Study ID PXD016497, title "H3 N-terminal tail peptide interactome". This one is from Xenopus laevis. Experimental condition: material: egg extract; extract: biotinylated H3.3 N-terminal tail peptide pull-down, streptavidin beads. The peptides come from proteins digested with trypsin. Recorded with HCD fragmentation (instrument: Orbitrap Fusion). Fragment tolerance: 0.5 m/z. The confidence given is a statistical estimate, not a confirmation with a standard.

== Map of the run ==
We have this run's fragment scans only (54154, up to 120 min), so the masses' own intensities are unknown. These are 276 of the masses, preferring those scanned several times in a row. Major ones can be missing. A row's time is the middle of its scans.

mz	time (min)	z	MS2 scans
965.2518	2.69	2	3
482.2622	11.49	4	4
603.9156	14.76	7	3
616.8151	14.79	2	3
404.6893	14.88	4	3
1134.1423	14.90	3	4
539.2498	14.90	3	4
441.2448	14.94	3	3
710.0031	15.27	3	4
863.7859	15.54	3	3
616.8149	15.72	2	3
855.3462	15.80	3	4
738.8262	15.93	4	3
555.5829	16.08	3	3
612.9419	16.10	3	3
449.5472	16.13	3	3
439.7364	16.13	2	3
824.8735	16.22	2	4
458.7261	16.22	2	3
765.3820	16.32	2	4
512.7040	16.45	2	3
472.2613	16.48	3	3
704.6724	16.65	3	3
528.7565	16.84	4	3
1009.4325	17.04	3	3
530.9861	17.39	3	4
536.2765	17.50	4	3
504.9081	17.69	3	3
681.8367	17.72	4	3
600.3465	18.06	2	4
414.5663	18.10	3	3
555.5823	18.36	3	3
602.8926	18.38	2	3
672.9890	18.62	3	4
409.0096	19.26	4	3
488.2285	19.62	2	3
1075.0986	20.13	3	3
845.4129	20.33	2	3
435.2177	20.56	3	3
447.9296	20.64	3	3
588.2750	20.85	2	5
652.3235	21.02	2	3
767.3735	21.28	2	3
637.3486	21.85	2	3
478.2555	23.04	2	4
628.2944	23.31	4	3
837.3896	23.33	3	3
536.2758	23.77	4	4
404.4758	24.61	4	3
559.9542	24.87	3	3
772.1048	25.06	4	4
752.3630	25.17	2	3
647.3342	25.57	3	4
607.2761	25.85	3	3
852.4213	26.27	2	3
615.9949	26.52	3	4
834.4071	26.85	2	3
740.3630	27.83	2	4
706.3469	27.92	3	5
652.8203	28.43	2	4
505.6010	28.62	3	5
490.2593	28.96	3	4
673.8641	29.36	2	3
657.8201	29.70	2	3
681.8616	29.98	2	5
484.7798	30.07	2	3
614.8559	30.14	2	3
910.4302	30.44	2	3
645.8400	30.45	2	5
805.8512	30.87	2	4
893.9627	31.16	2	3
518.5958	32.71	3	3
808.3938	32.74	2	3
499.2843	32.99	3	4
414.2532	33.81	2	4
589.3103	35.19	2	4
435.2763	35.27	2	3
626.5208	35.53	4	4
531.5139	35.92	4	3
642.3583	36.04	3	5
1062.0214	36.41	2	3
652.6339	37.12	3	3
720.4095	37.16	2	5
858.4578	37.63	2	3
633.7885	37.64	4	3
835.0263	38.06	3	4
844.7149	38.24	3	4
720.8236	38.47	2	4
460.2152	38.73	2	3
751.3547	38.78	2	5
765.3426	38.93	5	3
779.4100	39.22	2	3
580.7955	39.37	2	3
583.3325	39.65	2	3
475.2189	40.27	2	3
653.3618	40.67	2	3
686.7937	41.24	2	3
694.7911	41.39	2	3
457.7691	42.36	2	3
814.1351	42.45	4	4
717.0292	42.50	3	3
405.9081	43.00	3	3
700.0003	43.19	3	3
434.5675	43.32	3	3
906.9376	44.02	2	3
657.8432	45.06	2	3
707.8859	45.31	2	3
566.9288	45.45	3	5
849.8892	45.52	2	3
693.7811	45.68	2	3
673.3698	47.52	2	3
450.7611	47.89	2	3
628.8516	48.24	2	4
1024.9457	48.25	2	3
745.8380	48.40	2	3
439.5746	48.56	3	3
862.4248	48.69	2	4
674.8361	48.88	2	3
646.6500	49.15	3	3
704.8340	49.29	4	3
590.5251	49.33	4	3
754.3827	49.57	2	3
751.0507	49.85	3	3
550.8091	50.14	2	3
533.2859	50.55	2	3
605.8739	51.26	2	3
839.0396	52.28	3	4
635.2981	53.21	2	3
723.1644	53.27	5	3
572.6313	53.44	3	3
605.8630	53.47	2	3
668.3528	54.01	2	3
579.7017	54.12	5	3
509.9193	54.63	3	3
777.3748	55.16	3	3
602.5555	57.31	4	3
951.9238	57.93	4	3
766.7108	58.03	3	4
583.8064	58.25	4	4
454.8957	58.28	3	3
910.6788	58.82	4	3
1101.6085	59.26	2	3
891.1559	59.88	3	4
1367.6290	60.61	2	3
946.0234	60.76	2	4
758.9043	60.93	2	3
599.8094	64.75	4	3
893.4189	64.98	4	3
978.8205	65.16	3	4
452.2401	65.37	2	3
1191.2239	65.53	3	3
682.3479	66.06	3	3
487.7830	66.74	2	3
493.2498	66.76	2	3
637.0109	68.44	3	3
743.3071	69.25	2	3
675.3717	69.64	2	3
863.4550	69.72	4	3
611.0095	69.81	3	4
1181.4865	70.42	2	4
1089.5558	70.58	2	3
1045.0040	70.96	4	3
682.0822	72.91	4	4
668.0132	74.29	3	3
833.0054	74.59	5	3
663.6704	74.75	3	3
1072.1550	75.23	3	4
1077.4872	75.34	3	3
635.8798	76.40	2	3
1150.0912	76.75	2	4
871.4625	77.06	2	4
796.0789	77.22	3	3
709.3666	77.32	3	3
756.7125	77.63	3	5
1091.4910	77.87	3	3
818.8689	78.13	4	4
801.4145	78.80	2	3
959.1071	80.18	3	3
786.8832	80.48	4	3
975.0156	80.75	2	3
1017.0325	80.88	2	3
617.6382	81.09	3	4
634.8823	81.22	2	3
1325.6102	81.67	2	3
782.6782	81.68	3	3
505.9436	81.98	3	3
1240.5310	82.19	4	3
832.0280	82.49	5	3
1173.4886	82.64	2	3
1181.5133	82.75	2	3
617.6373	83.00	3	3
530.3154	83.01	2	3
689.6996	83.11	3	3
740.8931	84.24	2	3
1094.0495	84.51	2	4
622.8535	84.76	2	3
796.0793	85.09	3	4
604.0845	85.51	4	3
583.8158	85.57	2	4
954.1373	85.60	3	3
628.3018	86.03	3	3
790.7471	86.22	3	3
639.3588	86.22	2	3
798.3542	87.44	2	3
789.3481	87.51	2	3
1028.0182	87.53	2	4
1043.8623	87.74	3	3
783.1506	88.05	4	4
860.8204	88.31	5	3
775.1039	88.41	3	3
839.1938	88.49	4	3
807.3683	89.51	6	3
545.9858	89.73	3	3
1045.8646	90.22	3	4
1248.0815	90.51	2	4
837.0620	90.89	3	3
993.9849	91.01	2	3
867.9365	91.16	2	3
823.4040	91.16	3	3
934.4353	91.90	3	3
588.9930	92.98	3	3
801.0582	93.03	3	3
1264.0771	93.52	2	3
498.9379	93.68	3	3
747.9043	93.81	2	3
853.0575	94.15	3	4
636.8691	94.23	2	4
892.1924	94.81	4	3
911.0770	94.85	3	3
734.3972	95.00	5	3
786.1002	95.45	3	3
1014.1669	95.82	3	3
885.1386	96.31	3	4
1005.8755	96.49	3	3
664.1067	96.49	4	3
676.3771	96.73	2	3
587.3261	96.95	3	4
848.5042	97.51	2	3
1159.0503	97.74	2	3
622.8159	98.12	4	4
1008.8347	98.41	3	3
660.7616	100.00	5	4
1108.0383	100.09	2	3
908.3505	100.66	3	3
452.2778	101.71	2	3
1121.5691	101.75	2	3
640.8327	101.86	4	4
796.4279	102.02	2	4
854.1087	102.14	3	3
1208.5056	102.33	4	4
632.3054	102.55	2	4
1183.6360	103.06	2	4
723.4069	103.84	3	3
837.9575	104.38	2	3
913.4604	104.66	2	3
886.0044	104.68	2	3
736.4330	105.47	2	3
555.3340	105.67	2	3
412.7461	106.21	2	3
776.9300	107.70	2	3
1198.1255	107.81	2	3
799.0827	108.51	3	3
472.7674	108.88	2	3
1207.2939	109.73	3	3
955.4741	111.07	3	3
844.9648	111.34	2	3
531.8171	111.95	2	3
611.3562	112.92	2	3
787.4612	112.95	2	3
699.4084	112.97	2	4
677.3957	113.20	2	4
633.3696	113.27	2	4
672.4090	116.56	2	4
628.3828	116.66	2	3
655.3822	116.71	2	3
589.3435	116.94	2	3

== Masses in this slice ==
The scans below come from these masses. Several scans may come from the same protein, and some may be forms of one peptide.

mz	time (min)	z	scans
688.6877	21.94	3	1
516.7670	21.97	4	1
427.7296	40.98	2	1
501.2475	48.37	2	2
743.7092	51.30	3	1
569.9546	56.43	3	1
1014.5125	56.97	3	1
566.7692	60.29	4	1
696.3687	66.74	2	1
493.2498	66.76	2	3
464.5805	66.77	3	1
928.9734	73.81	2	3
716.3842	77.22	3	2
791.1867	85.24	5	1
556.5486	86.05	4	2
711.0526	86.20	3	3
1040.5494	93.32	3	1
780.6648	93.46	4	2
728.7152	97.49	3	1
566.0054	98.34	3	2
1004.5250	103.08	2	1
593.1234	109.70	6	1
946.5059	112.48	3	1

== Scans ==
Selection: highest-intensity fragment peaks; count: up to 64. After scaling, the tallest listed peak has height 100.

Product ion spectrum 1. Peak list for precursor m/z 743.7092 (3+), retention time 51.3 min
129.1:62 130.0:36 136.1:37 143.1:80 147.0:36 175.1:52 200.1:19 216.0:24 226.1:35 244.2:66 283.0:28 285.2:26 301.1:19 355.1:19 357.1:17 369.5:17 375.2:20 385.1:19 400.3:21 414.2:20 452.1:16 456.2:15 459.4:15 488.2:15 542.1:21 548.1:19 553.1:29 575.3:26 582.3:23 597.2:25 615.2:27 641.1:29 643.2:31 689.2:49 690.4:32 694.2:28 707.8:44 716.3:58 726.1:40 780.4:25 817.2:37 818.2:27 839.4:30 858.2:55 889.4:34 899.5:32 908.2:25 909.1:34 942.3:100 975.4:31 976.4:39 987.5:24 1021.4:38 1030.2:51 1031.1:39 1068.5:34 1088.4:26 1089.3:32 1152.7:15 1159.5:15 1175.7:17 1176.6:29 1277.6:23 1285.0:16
Plausible peptides:
* GINETSVDHTSLSAQNSLSLR (0.99)
Peak annotations: a2 = 143.1; y16++ = 858.2; y1 = 175.1; y19++ = 1030.2; y6 = 689.2; y13++ = 707.8; y7 = 817.2; y9 = 975.4; y5 = 575.3; y10 = 1088.4; b3 = 285.2; y17++ = 908.2; b4 = 414.2; y3 = 375.2; y3-H2O = 357.1; y11 = 1175.7; y4 = 488.2

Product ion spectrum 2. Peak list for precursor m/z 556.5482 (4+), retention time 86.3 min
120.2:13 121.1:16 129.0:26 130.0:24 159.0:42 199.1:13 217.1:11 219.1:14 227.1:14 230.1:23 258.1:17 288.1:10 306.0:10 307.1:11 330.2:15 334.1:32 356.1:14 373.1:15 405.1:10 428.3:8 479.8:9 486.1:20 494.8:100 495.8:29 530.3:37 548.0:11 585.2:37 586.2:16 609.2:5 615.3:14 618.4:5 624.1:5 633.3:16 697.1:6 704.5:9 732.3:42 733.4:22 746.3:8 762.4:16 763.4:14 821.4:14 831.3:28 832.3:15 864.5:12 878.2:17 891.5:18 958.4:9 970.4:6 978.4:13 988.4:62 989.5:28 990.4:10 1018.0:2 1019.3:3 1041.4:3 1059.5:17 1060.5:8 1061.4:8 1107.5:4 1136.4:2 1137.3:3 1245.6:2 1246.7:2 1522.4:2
Plausible peptides:
* KEDLVFVFWAPEEASLKSK (0.99)
Peak annotations: y9++ = 494.8; y9 = 988.4; W immonium = 159.0; b6 = 732.3; y10++ = 530.3; b5 = 585.2; b7 or b14++ = 831.3; y9 13C = 989.5; y1-H2O = 129.0; a2 = 230.1; b6 13C = 733.4; y8 = 891.5; b2 = 258.1; y10 = 1059.5; b5 13C = 586.2; y6 = 633.3; y7 = 762.4; y9+++ = 330.2; b3 = 373.1; b3-NH3 = 356.1; y6-H2O = 615.3; b8 = 978.4; y2-NH3 = 217.1; y13++ = 746.3; y10 13C = 1060.5; y9-H2O = 970.4; y12++ = 697.1; b10++ = 618.4; b10-H2O++ = 609.2; y10-H2O = 1041.4; y11 = 1245.6; y11 13C = 1246.7

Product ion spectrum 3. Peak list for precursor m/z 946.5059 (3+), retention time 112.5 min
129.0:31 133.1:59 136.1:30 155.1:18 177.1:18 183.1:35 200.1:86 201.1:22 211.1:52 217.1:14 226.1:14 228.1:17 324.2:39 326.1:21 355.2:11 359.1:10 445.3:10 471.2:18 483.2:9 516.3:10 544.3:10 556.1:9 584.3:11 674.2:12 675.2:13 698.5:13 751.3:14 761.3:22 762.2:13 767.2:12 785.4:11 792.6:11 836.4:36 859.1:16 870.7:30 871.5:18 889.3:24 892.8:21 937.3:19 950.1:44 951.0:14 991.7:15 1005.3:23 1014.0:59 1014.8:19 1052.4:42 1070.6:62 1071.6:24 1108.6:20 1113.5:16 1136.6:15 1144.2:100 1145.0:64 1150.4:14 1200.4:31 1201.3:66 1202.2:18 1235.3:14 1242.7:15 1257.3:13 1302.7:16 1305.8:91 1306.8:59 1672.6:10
Plausible peptides:
* NIPLIFLQNITGFMVGRDYEAGGIAK (0.99)
Peak annotations: y21++ = 1144.2; y24++ = 1305.8; a2 or y2-H2O = 200.1; y20++ = 1070.6; y19++ = 1014.0; b2-NH3 = 211.1; y18++ = 950.1; y16++ = 836.4; y1-H2O = 129.0; y22++ = 1200.4; Y immonium = 136.1; y17++ = 892.8; b2 = 228.1; y11 = 1136.6; y23++ = 1257.3; b6 = 698.5; y5 = 445.3; y6 = 516.3

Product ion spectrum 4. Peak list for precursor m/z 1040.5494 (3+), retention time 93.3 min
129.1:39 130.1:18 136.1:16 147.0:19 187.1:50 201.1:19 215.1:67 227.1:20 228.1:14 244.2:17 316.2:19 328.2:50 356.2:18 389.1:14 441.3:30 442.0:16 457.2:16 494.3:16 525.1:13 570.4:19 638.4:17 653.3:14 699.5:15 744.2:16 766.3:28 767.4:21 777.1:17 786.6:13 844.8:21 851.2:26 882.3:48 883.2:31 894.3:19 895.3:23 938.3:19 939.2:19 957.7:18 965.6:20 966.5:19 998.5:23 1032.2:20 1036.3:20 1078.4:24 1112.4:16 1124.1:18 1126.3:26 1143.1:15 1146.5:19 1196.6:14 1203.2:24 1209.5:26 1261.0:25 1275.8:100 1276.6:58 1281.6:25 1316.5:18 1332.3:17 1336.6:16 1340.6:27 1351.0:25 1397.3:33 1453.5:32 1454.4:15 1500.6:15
Plausible peptides:
* TIILEPGKEILQGDIGCNVEDPYKTFVK (0.90)
Peak annotations: y23++ = 1275.8; b2 = 215.1; a2 = 187.1; b3 = 328.2; y7 = 882.3; y1-H2O = 129.1; y26++ = 1453.5; y7 13C = 883.2; b4 = 441.3; y24++ = 1340.6; y1 = 147.0; b5 = 570.4; y17+++ = 638.4; y4 = 494.3; Y immonium = 136.1

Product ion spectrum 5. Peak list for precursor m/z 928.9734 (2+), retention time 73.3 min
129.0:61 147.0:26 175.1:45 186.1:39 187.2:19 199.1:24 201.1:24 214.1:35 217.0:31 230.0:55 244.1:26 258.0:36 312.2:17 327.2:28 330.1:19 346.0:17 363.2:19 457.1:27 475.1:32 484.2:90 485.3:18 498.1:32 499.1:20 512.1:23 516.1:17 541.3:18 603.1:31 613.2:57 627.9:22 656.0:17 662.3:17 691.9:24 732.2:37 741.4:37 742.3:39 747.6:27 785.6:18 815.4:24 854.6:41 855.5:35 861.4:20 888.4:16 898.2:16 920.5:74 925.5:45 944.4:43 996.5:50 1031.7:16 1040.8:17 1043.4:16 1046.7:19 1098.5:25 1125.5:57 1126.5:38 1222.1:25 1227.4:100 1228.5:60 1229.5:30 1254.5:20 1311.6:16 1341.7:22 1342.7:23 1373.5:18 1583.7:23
Plausible peptides:
* (pyro)-QFSEQEEAALKEPIVR (0.99)
Peak annotations: b11-NH3 = 1227.4; y4 = 484.2; b11-NH3 13C = 1228.5; y10 = 1125.5; y5 = 613.2; y9 = 996.5; y1 = 175.1; y8 = 925.5; y7 = 854.6; y10 13C = 1126.5; y6 = 741.4; b6 = 732.2; b4 = 475.1; b5 = 603.1; b4-H2O = 457.1; y12++ = 691.9; b14 = 1583.7; y11++ = 627.9; y11 = 1254.5; b7 = 861.4; b12 = 1373.5; y4 13C = 485.3; b3 = 346.0

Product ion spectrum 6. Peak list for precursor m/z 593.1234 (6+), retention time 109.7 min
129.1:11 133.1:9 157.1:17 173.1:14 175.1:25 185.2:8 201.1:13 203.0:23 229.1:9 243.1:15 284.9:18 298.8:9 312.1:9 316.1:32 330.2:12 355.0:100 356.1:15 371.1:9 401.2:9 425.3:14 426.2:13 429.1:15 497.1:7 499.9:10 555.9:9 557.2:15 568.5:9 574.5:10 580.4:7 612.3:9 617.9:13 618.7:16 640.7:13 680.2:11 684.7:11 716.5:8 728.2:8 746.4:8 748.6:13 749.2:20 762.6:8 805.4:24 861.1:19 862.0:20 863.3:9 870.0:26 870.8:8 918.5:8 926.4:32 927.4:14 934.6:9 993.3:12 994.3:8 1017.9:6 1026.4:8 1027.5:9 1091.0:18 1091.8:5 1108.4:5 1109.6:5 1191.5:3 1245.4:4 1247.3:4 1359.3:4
Plausible peptides:
* MALIQMGSVEEAIESLIELHNHDMGENHHLR (0.99)
Peak annotations: y15++ = 926.4; b3 = 316.1; y14++ = 870.0; y1 = 175.1; y6 = 805.4; b2 = 203.0; y18++ = 1091.0; y1-H2O = 157.1; b4 = 429.1; b5 = 557.2; y3 = 425.3; y8 = 993.3; y17+++ = 684.7; a4 = 401.2; y17++ = 1026.4; y8 13C = 994.3; b2-H2O = 185.2; b7-NH3 = 728.2; y8++ = 497.1; y9 = 1108.4; y11 = 1359.3; y10 = 1245.4

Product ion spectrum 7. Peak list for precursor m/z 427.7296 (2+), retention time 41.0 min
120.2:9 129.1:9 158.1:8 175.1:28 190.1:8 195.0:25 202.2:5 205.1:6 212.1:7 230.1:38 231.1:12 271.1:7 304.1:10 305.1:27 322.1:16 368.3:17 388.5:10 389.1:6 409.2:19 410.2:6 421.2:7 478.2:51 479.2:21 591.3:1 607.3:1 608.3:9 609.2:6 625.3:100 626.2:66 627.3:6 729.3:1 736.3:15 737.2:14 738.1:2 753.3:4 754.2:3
Plausible peptides:
* TQFGVFR (0.99)
Peak annotations: y5 = 625.3; y4 = 478.2; b2 = 230.1; y1 = 175.1; y2-NH3 = 305.1; y4 13C = 479.2; y2 = 322.1; y6-NH3 = 736.3; y2-H2O = 304.1; y5-NH3 = 608.3; F immonium = 120.2; y1-NH3 = 158.1; b2-H2O = 212.1; y3 = 421.2; a2 = 202.2; y6 = 753.3; y5-H2O = 607.3

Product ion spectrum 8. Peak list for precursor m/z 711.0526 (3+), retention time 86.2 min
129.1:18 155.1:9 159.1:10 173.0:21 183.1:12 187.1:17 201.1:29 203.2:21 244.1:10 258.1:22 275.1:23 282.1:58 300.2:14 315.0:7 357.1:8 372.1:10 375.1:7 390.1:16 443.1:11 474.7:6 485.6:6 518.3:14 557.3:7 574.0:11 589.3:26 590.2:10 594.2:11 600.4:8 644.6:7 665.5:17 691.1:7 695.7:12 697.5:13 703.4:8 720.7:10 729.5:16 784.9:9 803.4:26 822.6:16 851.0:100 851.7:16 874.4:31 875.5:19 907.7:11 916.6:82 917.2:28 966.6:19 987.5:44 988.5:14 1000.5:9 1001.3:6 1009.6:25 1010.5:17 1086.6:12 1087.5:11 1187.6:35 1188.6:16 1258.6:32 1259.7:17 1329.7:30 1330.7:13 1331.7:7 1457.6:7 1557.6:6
Plausible peptides:
* ISVMGGEQAATVLATIAKDQK (0.99)
Peak annotations: y17++ = 851.0; y18++ = 916.6; b3-H2O = 282.1; y9 = 987.5; y11 = 1187.6; y12 = 1258.6; y8 = 874.4; y13 = 1329.7; b2 = 201.1; y7 = 803.4; y5 = 589.3; y20++ = 1009.6; y2 = 275.1; y2-NH3 = 258.1; a2 = 173.0; y8 13C = 875.5; y13++ = 665.5; y12 13C = 1259.7; y11 13C = 1188.6; y3 = 390.1; y14++ = 729.5; y16++ = 822.6; b3 = 300.2; y4 = 518.3; y9 13C = 988.5; y13 13C = 1330.7; y10 = 1086.6; b2-H2O = 183.1; y11++ = 594.2; y10 13C = 1087.5; y3-H2O = 372.1; y5 13C = 590.2; y15-H2O++ = 784.9; y20-H2O++ = 1000.5; y19+++ = 644.6; y14 = 1457.6

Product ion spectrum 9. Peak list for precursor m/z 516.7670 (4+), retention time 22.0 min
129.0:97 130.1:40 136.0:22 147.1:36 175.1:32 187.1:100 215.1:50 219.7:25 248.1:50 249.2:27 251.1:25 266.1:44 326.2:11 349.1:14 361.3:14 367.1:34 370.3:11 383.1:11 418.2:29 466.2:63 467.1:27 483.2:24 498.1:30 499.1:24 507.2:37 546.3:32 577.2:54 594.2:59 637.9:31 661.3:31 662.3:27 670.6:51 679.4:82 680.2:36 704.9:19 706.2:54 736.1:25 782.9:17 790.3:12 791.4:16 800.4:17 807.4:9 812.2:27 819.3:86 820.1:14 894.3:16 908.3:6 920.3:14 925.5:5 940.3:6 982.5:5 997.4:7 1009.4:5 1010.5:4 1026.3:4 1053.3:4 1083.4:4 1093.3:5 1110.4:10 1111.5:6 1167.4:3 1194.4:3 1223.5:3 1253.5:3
Plausible peptides:
* HQTVQLPREGQEDQGLTK (0.99)
Peak annotations: y1-H2O = 129.0; y12++ = 679.4; b4 = 466.2; b5 = 594.2; y2 = 248.1; b2 = 266.1; b13+++ = 507.2; y1 = 147.1; b3 = 367.1; y5 = 546.3; b11++ = 637.9; y6 = 661.3; y4 = 418.2; b4 13C = 467.1; y13++ = 736.1; y14++ = 800.4; y14-NH3++ or y14-H2O++ = 791.4; y3 = 361.3; b3-H2O = 349.1; y7 = 790.3; b10+++ = 383.1

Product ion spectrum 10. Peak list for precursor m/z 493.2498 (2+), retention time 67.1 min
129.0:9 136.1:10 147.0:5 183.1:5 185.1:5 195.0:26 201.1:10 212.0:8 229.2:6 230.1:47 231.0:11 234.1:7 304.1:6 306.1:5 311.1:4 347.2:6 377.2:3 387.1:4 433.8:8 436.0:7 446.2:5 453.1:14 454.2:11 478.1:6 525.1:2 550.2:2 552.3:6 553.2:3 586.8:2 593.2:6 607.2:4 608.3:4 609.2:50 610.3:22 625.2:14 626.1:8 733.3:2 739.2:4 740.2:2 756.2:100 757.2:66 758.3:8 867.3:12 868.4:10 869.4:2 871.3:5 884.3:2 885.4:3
Relative to scan 7, the neutral mass is about 131.04 Da heavier. The peaks in common include that scan's b2. Moved by the same mass: scan 7's y1 to 306.1 (y2 here), y2 to 453.1 (y3 here), y3 to 552.3 (y4 here), y4 to 609.2 (y5 here), y5 to 756.2 (y6 here).
Plausible peptides:
* TQFGVFRM (0.99)
Peak annotations: y6 = 756.2; y5 = 609.2; b2 = 230.1; y5 13C = 610.3; y3 = 453.1; y7-NH3 = 867.3; b2-H2O = 212.0; y3-NH3 = 436.0; y4 = 552.3; y2 = 306.1; y6-NH3 = 739.2; b3 = 377.2; y6-NH3 13C = 740.2; y7 = 884.3

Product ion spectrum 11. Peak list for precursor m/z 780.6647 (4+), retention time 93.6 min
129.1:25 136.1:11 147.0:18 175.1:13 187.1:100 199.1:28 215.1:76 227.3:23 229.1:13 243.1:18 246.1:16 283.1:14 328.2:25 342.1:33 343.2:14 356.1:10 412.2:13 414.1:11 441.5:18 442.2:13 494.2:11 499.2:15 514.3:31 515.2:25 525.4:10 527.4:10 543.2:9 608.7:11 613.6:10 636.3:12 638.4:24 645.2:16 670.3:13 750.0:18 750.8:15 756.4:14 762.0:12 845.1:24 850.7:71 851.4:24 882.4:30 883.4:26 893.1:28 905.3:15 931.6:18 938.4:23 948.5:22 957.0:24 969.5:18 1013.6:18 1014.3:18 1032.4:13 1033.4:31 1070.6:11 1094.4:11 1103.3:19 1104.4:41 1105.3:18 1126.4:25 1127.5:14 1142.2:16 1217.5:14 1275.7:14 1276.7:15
Same neutral mass as scan 4, in a different charge state and at about the same time. Shared peaks include that scan's b2, b3, y1, y4, y7, y17+++ and y23++.
Plausible peptides:
* TIILEPGKEILQGDIGCNVEDPYKTFVK (0.99)
Peak annotations: a2 = 187.1; b2 = 215.1; y23+++ = 850.7; y7 = 882.4; y16++ = 893.1; y1-H2O = 129.1; b3 = 328.2; y9 = 1126.4; y17+++ = 638.4; y17++ = 957.0; y25+++ = 931.6; y18++ = 1013.6; y1 = 147.0; y2 = 246.1; y8++ = 499.2; y9 13C = 1127.5; y23++ = 1275.7; y2-NH3 = 229.1; Y immonium = 136.1; b10 = 1094.4; y4 = 494.2; y10++ = 613.6

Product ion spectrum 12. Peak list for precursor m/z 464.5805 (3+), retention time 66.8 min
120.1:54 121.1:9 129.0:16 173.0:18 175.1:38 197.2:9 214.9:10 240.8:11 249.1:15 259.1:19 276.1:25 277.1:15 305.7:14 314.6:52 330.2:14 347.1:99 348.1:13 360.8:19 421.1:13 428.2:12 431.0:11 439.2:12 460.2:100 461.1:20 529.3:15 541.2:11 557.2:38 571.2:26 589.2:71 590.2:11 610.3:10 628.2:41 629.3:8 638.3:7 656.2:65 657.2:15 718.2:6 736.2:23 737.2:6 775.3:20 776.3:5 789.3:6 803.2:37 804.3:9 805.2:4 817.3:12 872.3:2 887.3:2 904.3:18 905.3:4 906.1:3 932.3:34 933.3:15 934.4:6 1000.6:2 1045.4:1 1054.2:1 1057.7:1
Plausible peptides:
* DGVREVFELATR (0.99)
Peak annotations: y4 = 460.2; y3 = 347.1; y5 = 589.2; b6 = 656.2; F immonium = 120.1; y1 = 175.1; b5 = 557.2; b7 = 803.2; b8 = 932.3; y5-H2O = 571.2; y2 = 276.1; y6 = 736.2; y4 13C = 461.1; y2-NH3 = 259.1; b2 = 173.0; b8 13C = 933.3; b6 13C = 657.2; y3-NH3 = 330.2; b4 = 428.2; y5 13C = 590.2; b4++ = 214.9; y10++ = 610.3; b7 13C = 804.3; b6-H2O = 638.3; y6 13C = 737.2; b9 = 1045.4

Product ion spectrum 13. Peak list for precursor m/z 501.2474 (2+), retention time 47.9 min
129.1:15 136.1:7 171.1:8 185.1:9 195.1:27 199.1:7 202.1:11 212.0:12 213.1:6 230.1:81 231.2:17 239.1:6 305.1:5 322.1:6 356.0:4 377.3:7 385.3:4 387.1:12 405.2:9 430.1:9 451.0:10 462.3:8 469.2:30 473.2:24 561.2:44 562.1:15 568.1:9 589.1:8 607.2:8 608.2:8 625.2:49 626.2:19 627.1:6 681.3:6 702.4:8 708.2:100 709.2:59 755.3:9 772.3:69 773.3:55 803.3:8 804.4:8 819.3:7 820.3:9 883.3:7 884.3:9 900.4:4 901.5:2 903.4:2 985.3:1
Relative to scan 10, the neutral mass is about 16.00 Da heavier. Recurring here: that scan's b2. Moved by the same mass: that scan's y2 to 322.1, y3 to 469.2, y4 to 568.1, y5 to 625.2, y6 to 772.3.
Plausible peptides:
* TQFGVFRM(ox) (0.99)
Peak annotations: b2 = 230.1; y6 = 772.3; y5 = 625.2; y3 = 469.2; y5 13C = 626.2; y6++ = 387.1; b2-H2O = 212.0; a2 = 202.1; y7++ = 451.0; y4 = 568.1; y6-NH3 = 755.3; y5-H2O = 607.2; b7-NH3 = 819.3; y7-NH3 = 883.3; y2 = 322.1; y2-NH3 = 305.1; y7 = 900.4; y7 13C = 901.5

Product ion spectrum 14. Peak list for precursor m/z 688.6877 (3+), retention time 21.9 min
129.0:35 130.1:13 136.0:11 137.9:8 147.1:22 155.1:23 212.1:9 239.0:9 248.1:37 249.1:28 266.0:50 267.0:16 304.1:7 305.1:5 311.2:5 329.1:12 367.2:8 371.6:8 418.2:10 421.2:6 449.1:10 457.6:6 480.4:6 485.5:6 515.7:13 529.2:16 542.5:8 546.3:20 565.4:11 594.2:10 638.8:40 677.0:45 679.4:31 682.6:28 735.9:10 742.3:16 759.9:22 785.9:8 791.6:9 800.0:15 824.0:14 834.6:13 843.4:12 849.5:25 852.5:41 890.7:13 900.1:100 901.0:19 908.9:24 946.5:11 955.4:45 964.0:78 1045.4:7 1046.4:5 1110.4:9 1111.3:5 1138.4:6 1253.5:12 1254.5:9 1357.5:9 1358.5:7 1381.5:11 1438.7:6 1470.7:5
Same neutral mass as scan 9, in a different charge state and at about the same time. Recurring here: that scan's b5, y1, y2, y4, y5, y12++, y13++ and y14++.
Plausible peptides:
* HQTVQLPREGQEDQGLTK (0.99)
Peak annotations: y16++ = 900.1; y17++ = 964.0; b2 = 266.0; b15++ = 852.5; y2 = 248.1; y1-H2O = 129.0; y12++ = 679.4; y15++ = 849.5; b16++ = 908.9; y1 = 147.1; b13++ = 759.9; y5 = 546.3; y5-NH3 = 529.2; y14++ = 800.0; b14++ = 824.0; b15-H2O++ = 843.4; y13++ = 735.9; b5 = 594.2; y4 = 418.2; b4-NH3 = 449.1; y12 = 1357.5; b3 = 367.2; y12 13C = 1358.5; y11+++ = 421.2; y13 = 1470.7

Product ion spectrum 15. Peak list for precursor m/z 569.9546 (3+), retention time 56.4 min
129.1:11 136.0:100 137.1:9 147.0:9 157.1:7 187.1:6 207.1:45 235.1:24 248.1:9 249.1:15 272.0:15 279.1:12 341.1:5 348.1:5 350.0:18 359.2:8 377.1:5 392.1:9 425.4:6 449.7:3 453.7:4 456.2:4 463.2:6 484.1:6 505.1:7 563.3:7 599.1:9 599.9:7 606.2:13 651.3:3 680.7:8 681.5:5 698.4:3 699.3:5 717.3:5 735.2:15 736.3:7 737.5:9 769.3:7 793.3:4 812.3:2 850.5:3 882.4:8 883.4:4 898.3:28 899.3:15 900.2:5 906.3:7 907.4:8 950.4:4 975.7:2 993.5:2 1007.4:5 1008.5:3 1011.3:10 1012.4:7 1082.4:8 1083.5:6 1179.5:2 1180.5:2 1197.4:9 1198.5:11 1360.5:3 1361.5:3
Plausible peptides:
* YALYDALYETKETK (0.99)
Peak annotations: Y immonium = 136.0; a2 = 207.1; y7 = 898.3; b2 = 235.1; y7 13C = 899.3; y6 = 735.2; y5 = 606.2; y8 = 1011.3; y12++ = 737.5; y1 = 147.0; y10++ = 599.1; y10 = 1197.4; y2 = 248.1; y3-H2O or y6-H2O++ = 359.2; y9 = 1082.4; y11++ = 680.7; y4 = 505.1; y8 13C = 1012.4; y6 13C = 736.3; y9 13C = 1083.5; b3 = 348.1; y3 = 377.1; y6-H2O = 717.3; y7++ = 449.7; y11 = 1360.5; y11 13C = 1361.5; y10-H2O = 1179.5

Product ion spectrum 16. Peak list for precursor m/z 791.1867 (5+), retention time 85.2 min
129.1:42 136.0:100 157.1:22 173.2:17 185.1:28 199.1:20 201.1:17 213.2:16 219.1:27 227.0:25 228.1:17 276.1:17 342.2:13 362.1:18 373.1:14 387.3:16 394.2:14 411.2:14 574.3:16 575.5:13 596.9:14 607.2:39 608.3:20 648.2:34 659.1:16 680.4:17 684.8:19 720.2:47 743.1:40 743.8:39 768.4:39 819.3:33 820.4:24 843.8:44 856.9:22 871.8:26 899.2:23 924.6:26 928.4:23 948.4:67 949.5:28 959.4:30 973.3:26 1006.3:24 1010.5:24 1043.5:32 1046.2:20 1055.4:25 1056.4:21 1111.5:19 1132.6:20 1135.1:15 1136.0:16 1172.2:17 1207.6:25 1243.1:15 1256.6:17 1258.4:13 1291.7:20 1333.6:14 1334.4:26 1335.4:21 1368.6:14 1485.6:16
Plausible peptides:
* LALQLHPDRNPDDPNAQDKFQDLGAAYEVLSDEEK (0.90)
Peak annotations: Y immonium = 136.0; y8 = 948.4; y6 = 720.2; b22+++ = 843.8; y1-H2O = 129.1; y5 = 607.2; y17+++ = 648.2; y7 = 819.3; b2 = 185.1; y8 13C = 949.5; b21++ = 1207.6; b18++ = 1006.3; a2 = 157.1; y5 13C = 608.3; y23++ = 1291.7; y9 = 1111.5; y2 = 276.1; b7++ = 387.3; b13 = 1485.6

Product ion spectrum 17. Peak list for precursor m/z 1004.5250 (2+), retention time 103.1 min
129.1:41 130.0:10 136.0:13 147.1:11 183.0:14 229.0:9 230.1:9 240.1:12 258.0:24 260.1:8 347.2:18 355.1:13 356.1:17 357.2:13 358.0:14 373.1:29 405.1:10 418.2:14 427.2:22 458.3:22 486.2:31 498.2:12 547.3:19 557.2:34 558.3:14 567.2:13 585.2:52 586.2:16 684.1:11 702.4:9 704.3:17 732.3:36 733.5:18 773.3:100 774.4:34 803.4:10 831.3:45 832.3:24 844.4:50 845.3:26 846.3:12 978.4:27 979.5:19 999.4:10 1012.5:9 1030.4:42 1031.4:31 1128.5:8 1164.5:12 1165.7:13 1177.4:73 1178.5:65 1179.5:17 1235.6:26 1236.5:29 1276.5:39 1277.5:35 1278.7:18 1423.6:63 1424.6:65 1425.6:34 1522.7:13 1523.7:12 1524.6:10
Relative to scan 2, the neutral mass is about 215.13 Da lighter. Recurring here: that scan's b2, b3, b5, b6 and b8. Shifted by that mass: that scan's y6 to 418.2 (y4 here), y7 to 547.3 (y5 here), y9 to 773.3 (y7 here), y10 to 844.4 (y8 here), y11 to 1030.4 (y9 here).
Plausible peptides:
* KEDLVFVFWAPEEASLK (0.99)
Peak annotations: y7 = 773.3; y10 = 1177.4; y12 13C = 1424.6; y10 13C = 1178.5; y12 = 1423.6; b5 = 585.2; y8 = 844.4; b7 = 831.3; y9 = 1030.4; y1-H2O = 129.1; y11 = 1276.5; b6 = 732.3; y11 13C = 1277.5; a5 = 557.2; y7 13C = 774.4; y9 13C = 1031.4; b4 = 486.2; b3 = 373.1; b8 = 978.4; y8 13C = 845.3; b10 = 1235.6; b7 13C = 832.3; b2 = 258.0; a4 = 458.3; y5 = 547.3; b8 13C = 979.5; y3 = 347.2; b6 13C = 733.5; a6 = 704.3; b3-NH3 = 356.1; b5 13C = 586.2; y4 = 418.2; b3-H2O = 355.1; y13 = 1522.7; b5-H2O = 567.2; b9 = 1164.5; b2-H2O = 240.1; y13 13C = 1523.7; y1 = 147.1; a7 = 803.4; a2 = 230.1; y2 = 260.1

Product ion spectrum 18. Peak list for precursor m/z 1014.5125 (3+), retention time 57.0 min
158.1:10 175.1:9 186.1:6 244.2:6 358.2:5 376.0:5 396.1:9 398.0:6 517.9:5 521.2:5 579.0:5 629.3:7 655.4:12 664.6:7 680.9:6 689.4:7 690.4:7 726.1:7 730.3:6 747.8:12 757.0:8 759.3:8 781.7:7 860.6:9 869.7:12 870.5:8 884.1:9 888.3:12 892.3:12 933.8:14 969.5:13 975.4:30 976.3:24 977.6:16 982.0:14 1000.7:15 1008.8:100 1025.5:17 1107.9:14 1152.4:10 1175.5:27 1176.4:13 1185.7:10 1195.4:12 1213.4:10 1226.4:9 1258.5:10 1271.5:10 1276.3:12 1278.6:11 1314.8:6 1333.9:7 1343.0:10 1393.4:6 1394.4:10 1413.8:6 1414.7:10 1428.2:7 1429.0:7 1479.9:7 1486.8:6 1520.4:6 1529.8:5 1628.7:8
Compared with scan 1, the neutral mass is about 812.41 Da heavier. Shared peaks include that scan's y1, y6, y9 and y11. Shifted by that mass: that scan's b4 to 1226.4 (b12 here).
Plausible peptides:
* NAATGELRGINETSVDHTSLSAQNSLSLR (0.99)
Peak annotations: precursor-H2O+++ = 1008.8; y9 = 975.4; y11 = 1175.5; y9 13C = 976.3; b20-NH3++ or b20-H2O++ = 1025.5; b19++ = 977.6; b18++ = 933.8; y11 13C = 1176.4; y8 = 888.3; b13-H2O++ = 655.4; y25++ = 1343.0; y12-H2O = 1258.5; y1 = 175.1; b12 = 1226.4; b16 = 1628.7; y6 = 689.4; y26++ = 1393.4; b2 = 186.1; b5-NH3 = 398.0; y13 = 1413.8

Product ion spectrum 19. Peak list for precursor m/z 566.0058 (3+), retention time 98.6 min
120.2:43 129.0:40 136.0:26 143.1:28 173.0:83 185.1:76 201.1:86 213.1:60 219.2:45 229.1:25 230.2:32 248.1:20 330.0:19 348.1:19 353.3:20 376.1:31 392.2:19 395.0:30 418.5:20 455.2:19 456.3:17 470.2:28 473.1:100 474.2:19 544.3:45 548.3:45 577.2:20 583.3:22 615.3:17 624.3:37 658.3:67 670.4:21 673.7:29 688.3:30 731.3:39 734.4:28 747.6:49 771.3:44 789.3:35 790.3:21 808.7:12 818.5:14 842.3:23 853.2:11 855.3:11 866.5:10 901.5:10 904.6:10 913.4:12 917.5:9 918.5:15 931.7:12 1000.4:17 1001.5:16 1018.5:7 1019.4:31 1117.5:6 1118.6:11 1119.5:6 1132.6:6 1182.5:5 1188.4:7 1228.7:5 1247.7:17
Plausible peptides:
* LVLGLSLSAALNAPTQK (0.98)
Peak annotations: y4 = 473.1; a2 = 185.1; y6 = 658.3; b2 = 213.1; y5 = 544.3; y7 = 771.3; y1-H2O = 129.0; y3 = 376.1; y8 = 842.3; b6 = 583.3; b12++ = 577.2; y4 13C = 474.2; b8++ = 392.2; y4-H2O = 455.2; y10 = 1000.4; y9 = 913.4; y12-H2O = 1182.5

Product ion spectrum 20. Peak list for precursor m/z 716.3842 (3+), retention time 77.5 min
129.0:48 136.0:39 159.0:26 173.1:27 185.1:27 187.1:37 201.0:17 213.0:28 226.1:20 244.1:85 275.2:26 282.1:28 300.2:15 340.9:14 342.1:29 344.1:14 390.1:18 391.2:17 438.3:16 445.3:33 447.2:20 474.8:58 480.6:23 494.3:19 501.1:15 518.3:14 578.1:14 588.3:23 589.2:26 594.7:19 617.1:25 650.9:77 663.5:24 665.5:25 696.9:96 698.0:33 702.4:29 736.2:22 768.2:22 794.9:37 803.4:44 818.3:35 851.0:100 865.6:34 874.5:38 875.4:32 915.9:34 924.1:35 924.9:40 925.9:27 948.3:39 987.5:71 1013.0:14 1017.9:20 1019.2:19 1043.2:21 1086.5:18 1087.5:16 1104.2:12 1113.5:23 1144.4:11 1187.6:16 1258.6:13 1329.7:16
Relative to scan 8, the neutral mass is about 15.99 Da heavier. Recurring here: scan 8's y9, y10, y11, y11++, y12, y13, y13++ and y17++. Shifted by that mass, divided by the ion's charge: that scan's y18++ to 924.9, y20++ to 1017.9.
Plausible peptides:
* ISVM(ox)GGEQAATVLATIAKDQK (0.99)
Peak annotations: y17++ = 851.0; y9 = 987.5; y1-H2O = 129.0; y7 = 803.4; y18++ = 924.9; y8 = 874.5; b8 = 818.3; b9++ = 445.3; y6 = 702.4; b3-H2O = 282.1; a2 = 173.1; y2 = 275.2; y5 = 589.2; y13++ = 665.5; b10++ = 480.6; b4 = 447.2; y20++ = 1017.9; y9++ = 494.3; y11++ = 594.7; y3 = 390.1; y10 = 1086.5; b2 = 201.0; y13 = 1329.7; y11 = 1187.6; b3 = 300.2; y4 = 518.3; y12 = 1258.6

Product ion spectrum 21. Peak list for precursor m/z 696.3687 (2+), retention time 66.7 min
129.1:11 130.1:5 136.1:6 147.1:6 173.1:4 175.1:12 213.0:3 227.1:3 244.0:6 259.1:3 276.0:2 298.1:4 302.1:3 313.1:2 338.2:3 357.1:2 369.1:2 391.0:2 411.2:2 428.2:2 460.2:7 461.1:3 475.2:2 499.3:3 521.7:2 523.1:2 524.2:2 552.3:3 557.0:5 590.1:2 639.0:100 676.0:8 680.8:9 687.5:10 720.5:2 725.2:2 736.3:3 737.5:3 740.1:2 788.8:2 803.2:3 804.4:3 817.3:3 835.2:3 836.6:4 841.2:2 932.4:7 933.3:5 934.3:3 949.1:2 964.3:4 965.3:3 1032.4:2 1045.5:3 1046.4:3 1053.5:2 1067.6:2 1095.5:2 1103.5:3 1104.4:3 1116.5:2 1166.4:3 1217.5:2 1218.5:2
Same neutral mass as scan 12, at another charge and at about the same time. Shared peaks include that scan's b5, b7, b8, b9, y1, y2, y4 and y6.
Plausible peptides:
* DGVREVFELATR (0.99)
Peak annotations: y11++ = 639.0; y1 = 175.1; precursor-H2O++ = 687.5; b8 = 932.4; y4 = 460.2; a3 = 244.0; b5 = 557.0; b8 13C = 933.3; y8 = 964.3; b2 = 173.1; y6 = 736.3; b7 = 803.2; y8 13C = 965.3; y2-NH3 = 259.1; y7-H2O = 817.3; y9-NH3 = 1103.5; b9 = 1045.5; y2 = 276.0; b11 = 1217.5; b10 = 1116.5; b4 = 428.2; b11 13C = 1218.5

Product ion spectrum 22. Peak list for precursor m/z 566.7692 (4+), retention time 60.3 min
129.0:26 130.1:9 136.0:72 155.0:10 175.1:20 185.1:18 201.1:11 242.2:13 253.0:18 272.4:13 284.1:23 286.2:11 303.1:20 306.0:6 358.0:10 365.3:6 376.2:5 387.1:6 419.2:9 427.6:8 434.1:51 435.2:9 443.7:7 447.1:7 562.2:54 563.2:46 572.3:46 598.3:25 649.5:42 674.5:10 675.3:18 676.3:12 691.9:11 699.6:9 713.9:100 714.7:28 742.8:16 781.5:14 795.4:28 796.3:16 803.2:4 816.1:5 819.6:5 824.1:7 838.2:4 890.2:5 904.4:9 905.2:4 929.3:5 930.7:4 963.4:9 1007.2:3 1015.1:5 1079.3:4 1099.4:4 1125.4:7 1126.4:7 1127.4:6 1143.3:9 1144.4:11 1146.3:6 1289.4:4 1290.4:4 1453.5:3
Plausible peptides:
* HDGSNFRDLTPGEYIQMAGR (0.99)
Peak annotations: b13++ = 713.9; Y immonium = 136.0; y5 = 562.2; y4 = 434.1; b10++ = 572.3; b12++ = 649.5; b14++ = 795.4; y1 = 175.1; y3 = 303.1; y6 = 675.3; b2 = 253.0; b10 = 1143.3; y4 13C = 435.2; b10-NH3 = 1126.4; b10-H2O = 1125.4; b10-NH3 13C = 1127.4; b8 = 929.3

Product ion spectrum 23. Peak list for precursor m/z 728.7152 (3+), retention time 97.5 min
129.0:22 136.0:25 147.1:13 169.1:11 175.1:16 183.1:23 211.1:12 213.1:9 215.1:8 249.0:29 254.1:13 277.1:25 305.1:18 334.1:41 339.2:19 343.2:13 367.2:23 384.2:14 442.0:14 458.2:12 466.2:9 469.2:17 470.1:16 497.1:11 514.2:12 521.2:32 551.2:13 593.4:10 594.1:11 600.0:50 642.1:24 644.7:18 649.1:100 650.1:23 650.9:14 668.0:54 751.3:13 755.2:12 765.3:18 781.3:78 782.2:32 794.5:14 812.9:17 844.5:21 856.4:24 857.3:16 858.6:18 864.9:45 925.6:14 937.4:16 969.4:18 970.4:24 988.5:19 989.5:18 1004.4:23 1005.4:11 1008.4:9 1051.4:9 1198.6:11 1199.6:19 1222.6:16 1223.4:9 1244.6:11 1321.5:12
Plausible peptides:
* IYGYPVGIVGNNGVLFSESAK (0.99)
Peak annotations: y7 = 781.3; b3 = 334.1; y5 = 521.2; y7 13C = 782.2; a2 or b4++ = 249.0; b2 = 277.1; Y immonium = 136.0; y1-H2O = 129.0; y17++ = 844.5; y3 = 305.1; a4 or y9++ = 469.2; y12 = 1222.6; y9 = 937.4; y1 = 147.1; y13 = 1321.5; b4 = 497.1; y12 13C = 1223.4; y10 = 1051.4

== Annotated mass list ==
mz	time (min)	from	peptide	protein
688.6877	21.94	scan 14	HQTVQLPREGQEDQGLTK	Polypyrimidine tract-binding protein 1 (A0A974I3E0)
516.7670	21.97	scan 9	HQTVQLPREGQEDQGLTK	Polypyrimidine tract-binding protein 1 (A0A974I3E0)
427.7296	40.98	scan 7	TQFGVFR	mccc2.S
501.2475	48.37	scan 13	TQFGVFRM(ox)	mccc2.S
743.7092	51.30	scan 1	GINETSVDHTSLSAQNSLSLR	skiv2l.L
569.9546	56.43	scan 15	YALYDALYETKETK	cfl1-a (or a close relative)
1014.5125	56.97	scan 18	NAATGELRGINETSVDHTSLSAQNSLSLR	skiv2l.L
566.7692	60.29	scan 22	HDGSNFRDLTPGEYIQMAGR	skiv2l.L
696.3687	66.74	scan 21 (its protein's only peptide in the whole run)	DGVREVFELATR	rhoa.L (rests on one peptide)
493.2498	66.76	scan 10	TQFGVFRM	mccc2.S
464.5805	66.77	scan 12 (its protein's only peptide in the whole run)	DGVREVFELATR	rhoa.L (rests on one peptide)
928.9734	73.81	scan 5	(pyro)-QFSEQEEAALKEPIVR	mccc2.S
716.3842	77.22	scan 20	ISVM(ox)GGEQAATVLATIAKDQK	mccc2.S
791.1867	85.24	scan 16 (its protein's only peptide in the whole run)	LALQLHPDRNPDDPNAQDKFQDLGAAYEVLSDEEK	dnajb11.S (rests on one peptide)
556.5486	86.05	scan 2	KEDLVFVFWAPEEASLKSK	cfl1-a (or a close relative)
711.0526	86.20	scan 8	ISVMGGEQAATVLATIAKDQK	mccc2.S
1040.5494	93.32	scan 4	TIILEPGKEILQGDIGCNVEDPYKTFVK	cfl1-a
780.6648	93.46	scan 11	TIILEPGKEILQGDIGCNVEDPYKTFVK	cfl1-a
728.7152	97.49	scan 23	IYGYPVGIVGNNGVLFSESAK	mccc2.S
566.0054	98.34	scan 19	LVLGLSLSAALNAPTQK	mccc2.S
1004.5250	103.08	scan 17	KEDLVFVFWAPEEASLK	cfl1-a (or a close relative)
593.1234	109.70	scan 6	MALIQMGSVEEAIESLIELHNHDMGENHHLR	Polypyrimidine tract-binding protein 1 (A0A974I3E0)
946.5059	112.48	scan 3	NIPLIFLQNITGFMVGRDYEAGGIAK	mccc2.S

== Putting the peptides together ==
- Scans 1, 18 and 22: 3 peptides of Helicase SKI2W (skiv2l.L, A0A8J1LGY7). These scans cover residues 110-138 and 684-703 of its 1249 residues.
- Scans 2, 4, 11, 15 and 17: 4 peptides of Cofilin-1-A (cfl1-a, P45695). These scans cover residues 46-73 and 82-114 of its 168 residues. 3 of the peptides could also come from a close relative.
- Scans 3, 5, 7, 8, 10, 13, 19, 20 and 23: 7 peptides of Methylcrotonoyl-CoA carboxylase beta chain, mitochondrial (mccc2.S, A2VD97). These scans cover residues 361-381, 394-419, 469-489, 495-510 and 538-562 of its 562 residues.
- Scans 6, 9 and 14: 2 peptides of Polypyrimidine tract-binding protein 1 (XELAEV_18006266mg, A0A974I3E0). These scans cover residues 403-420 and 485-515 of its 523 residues.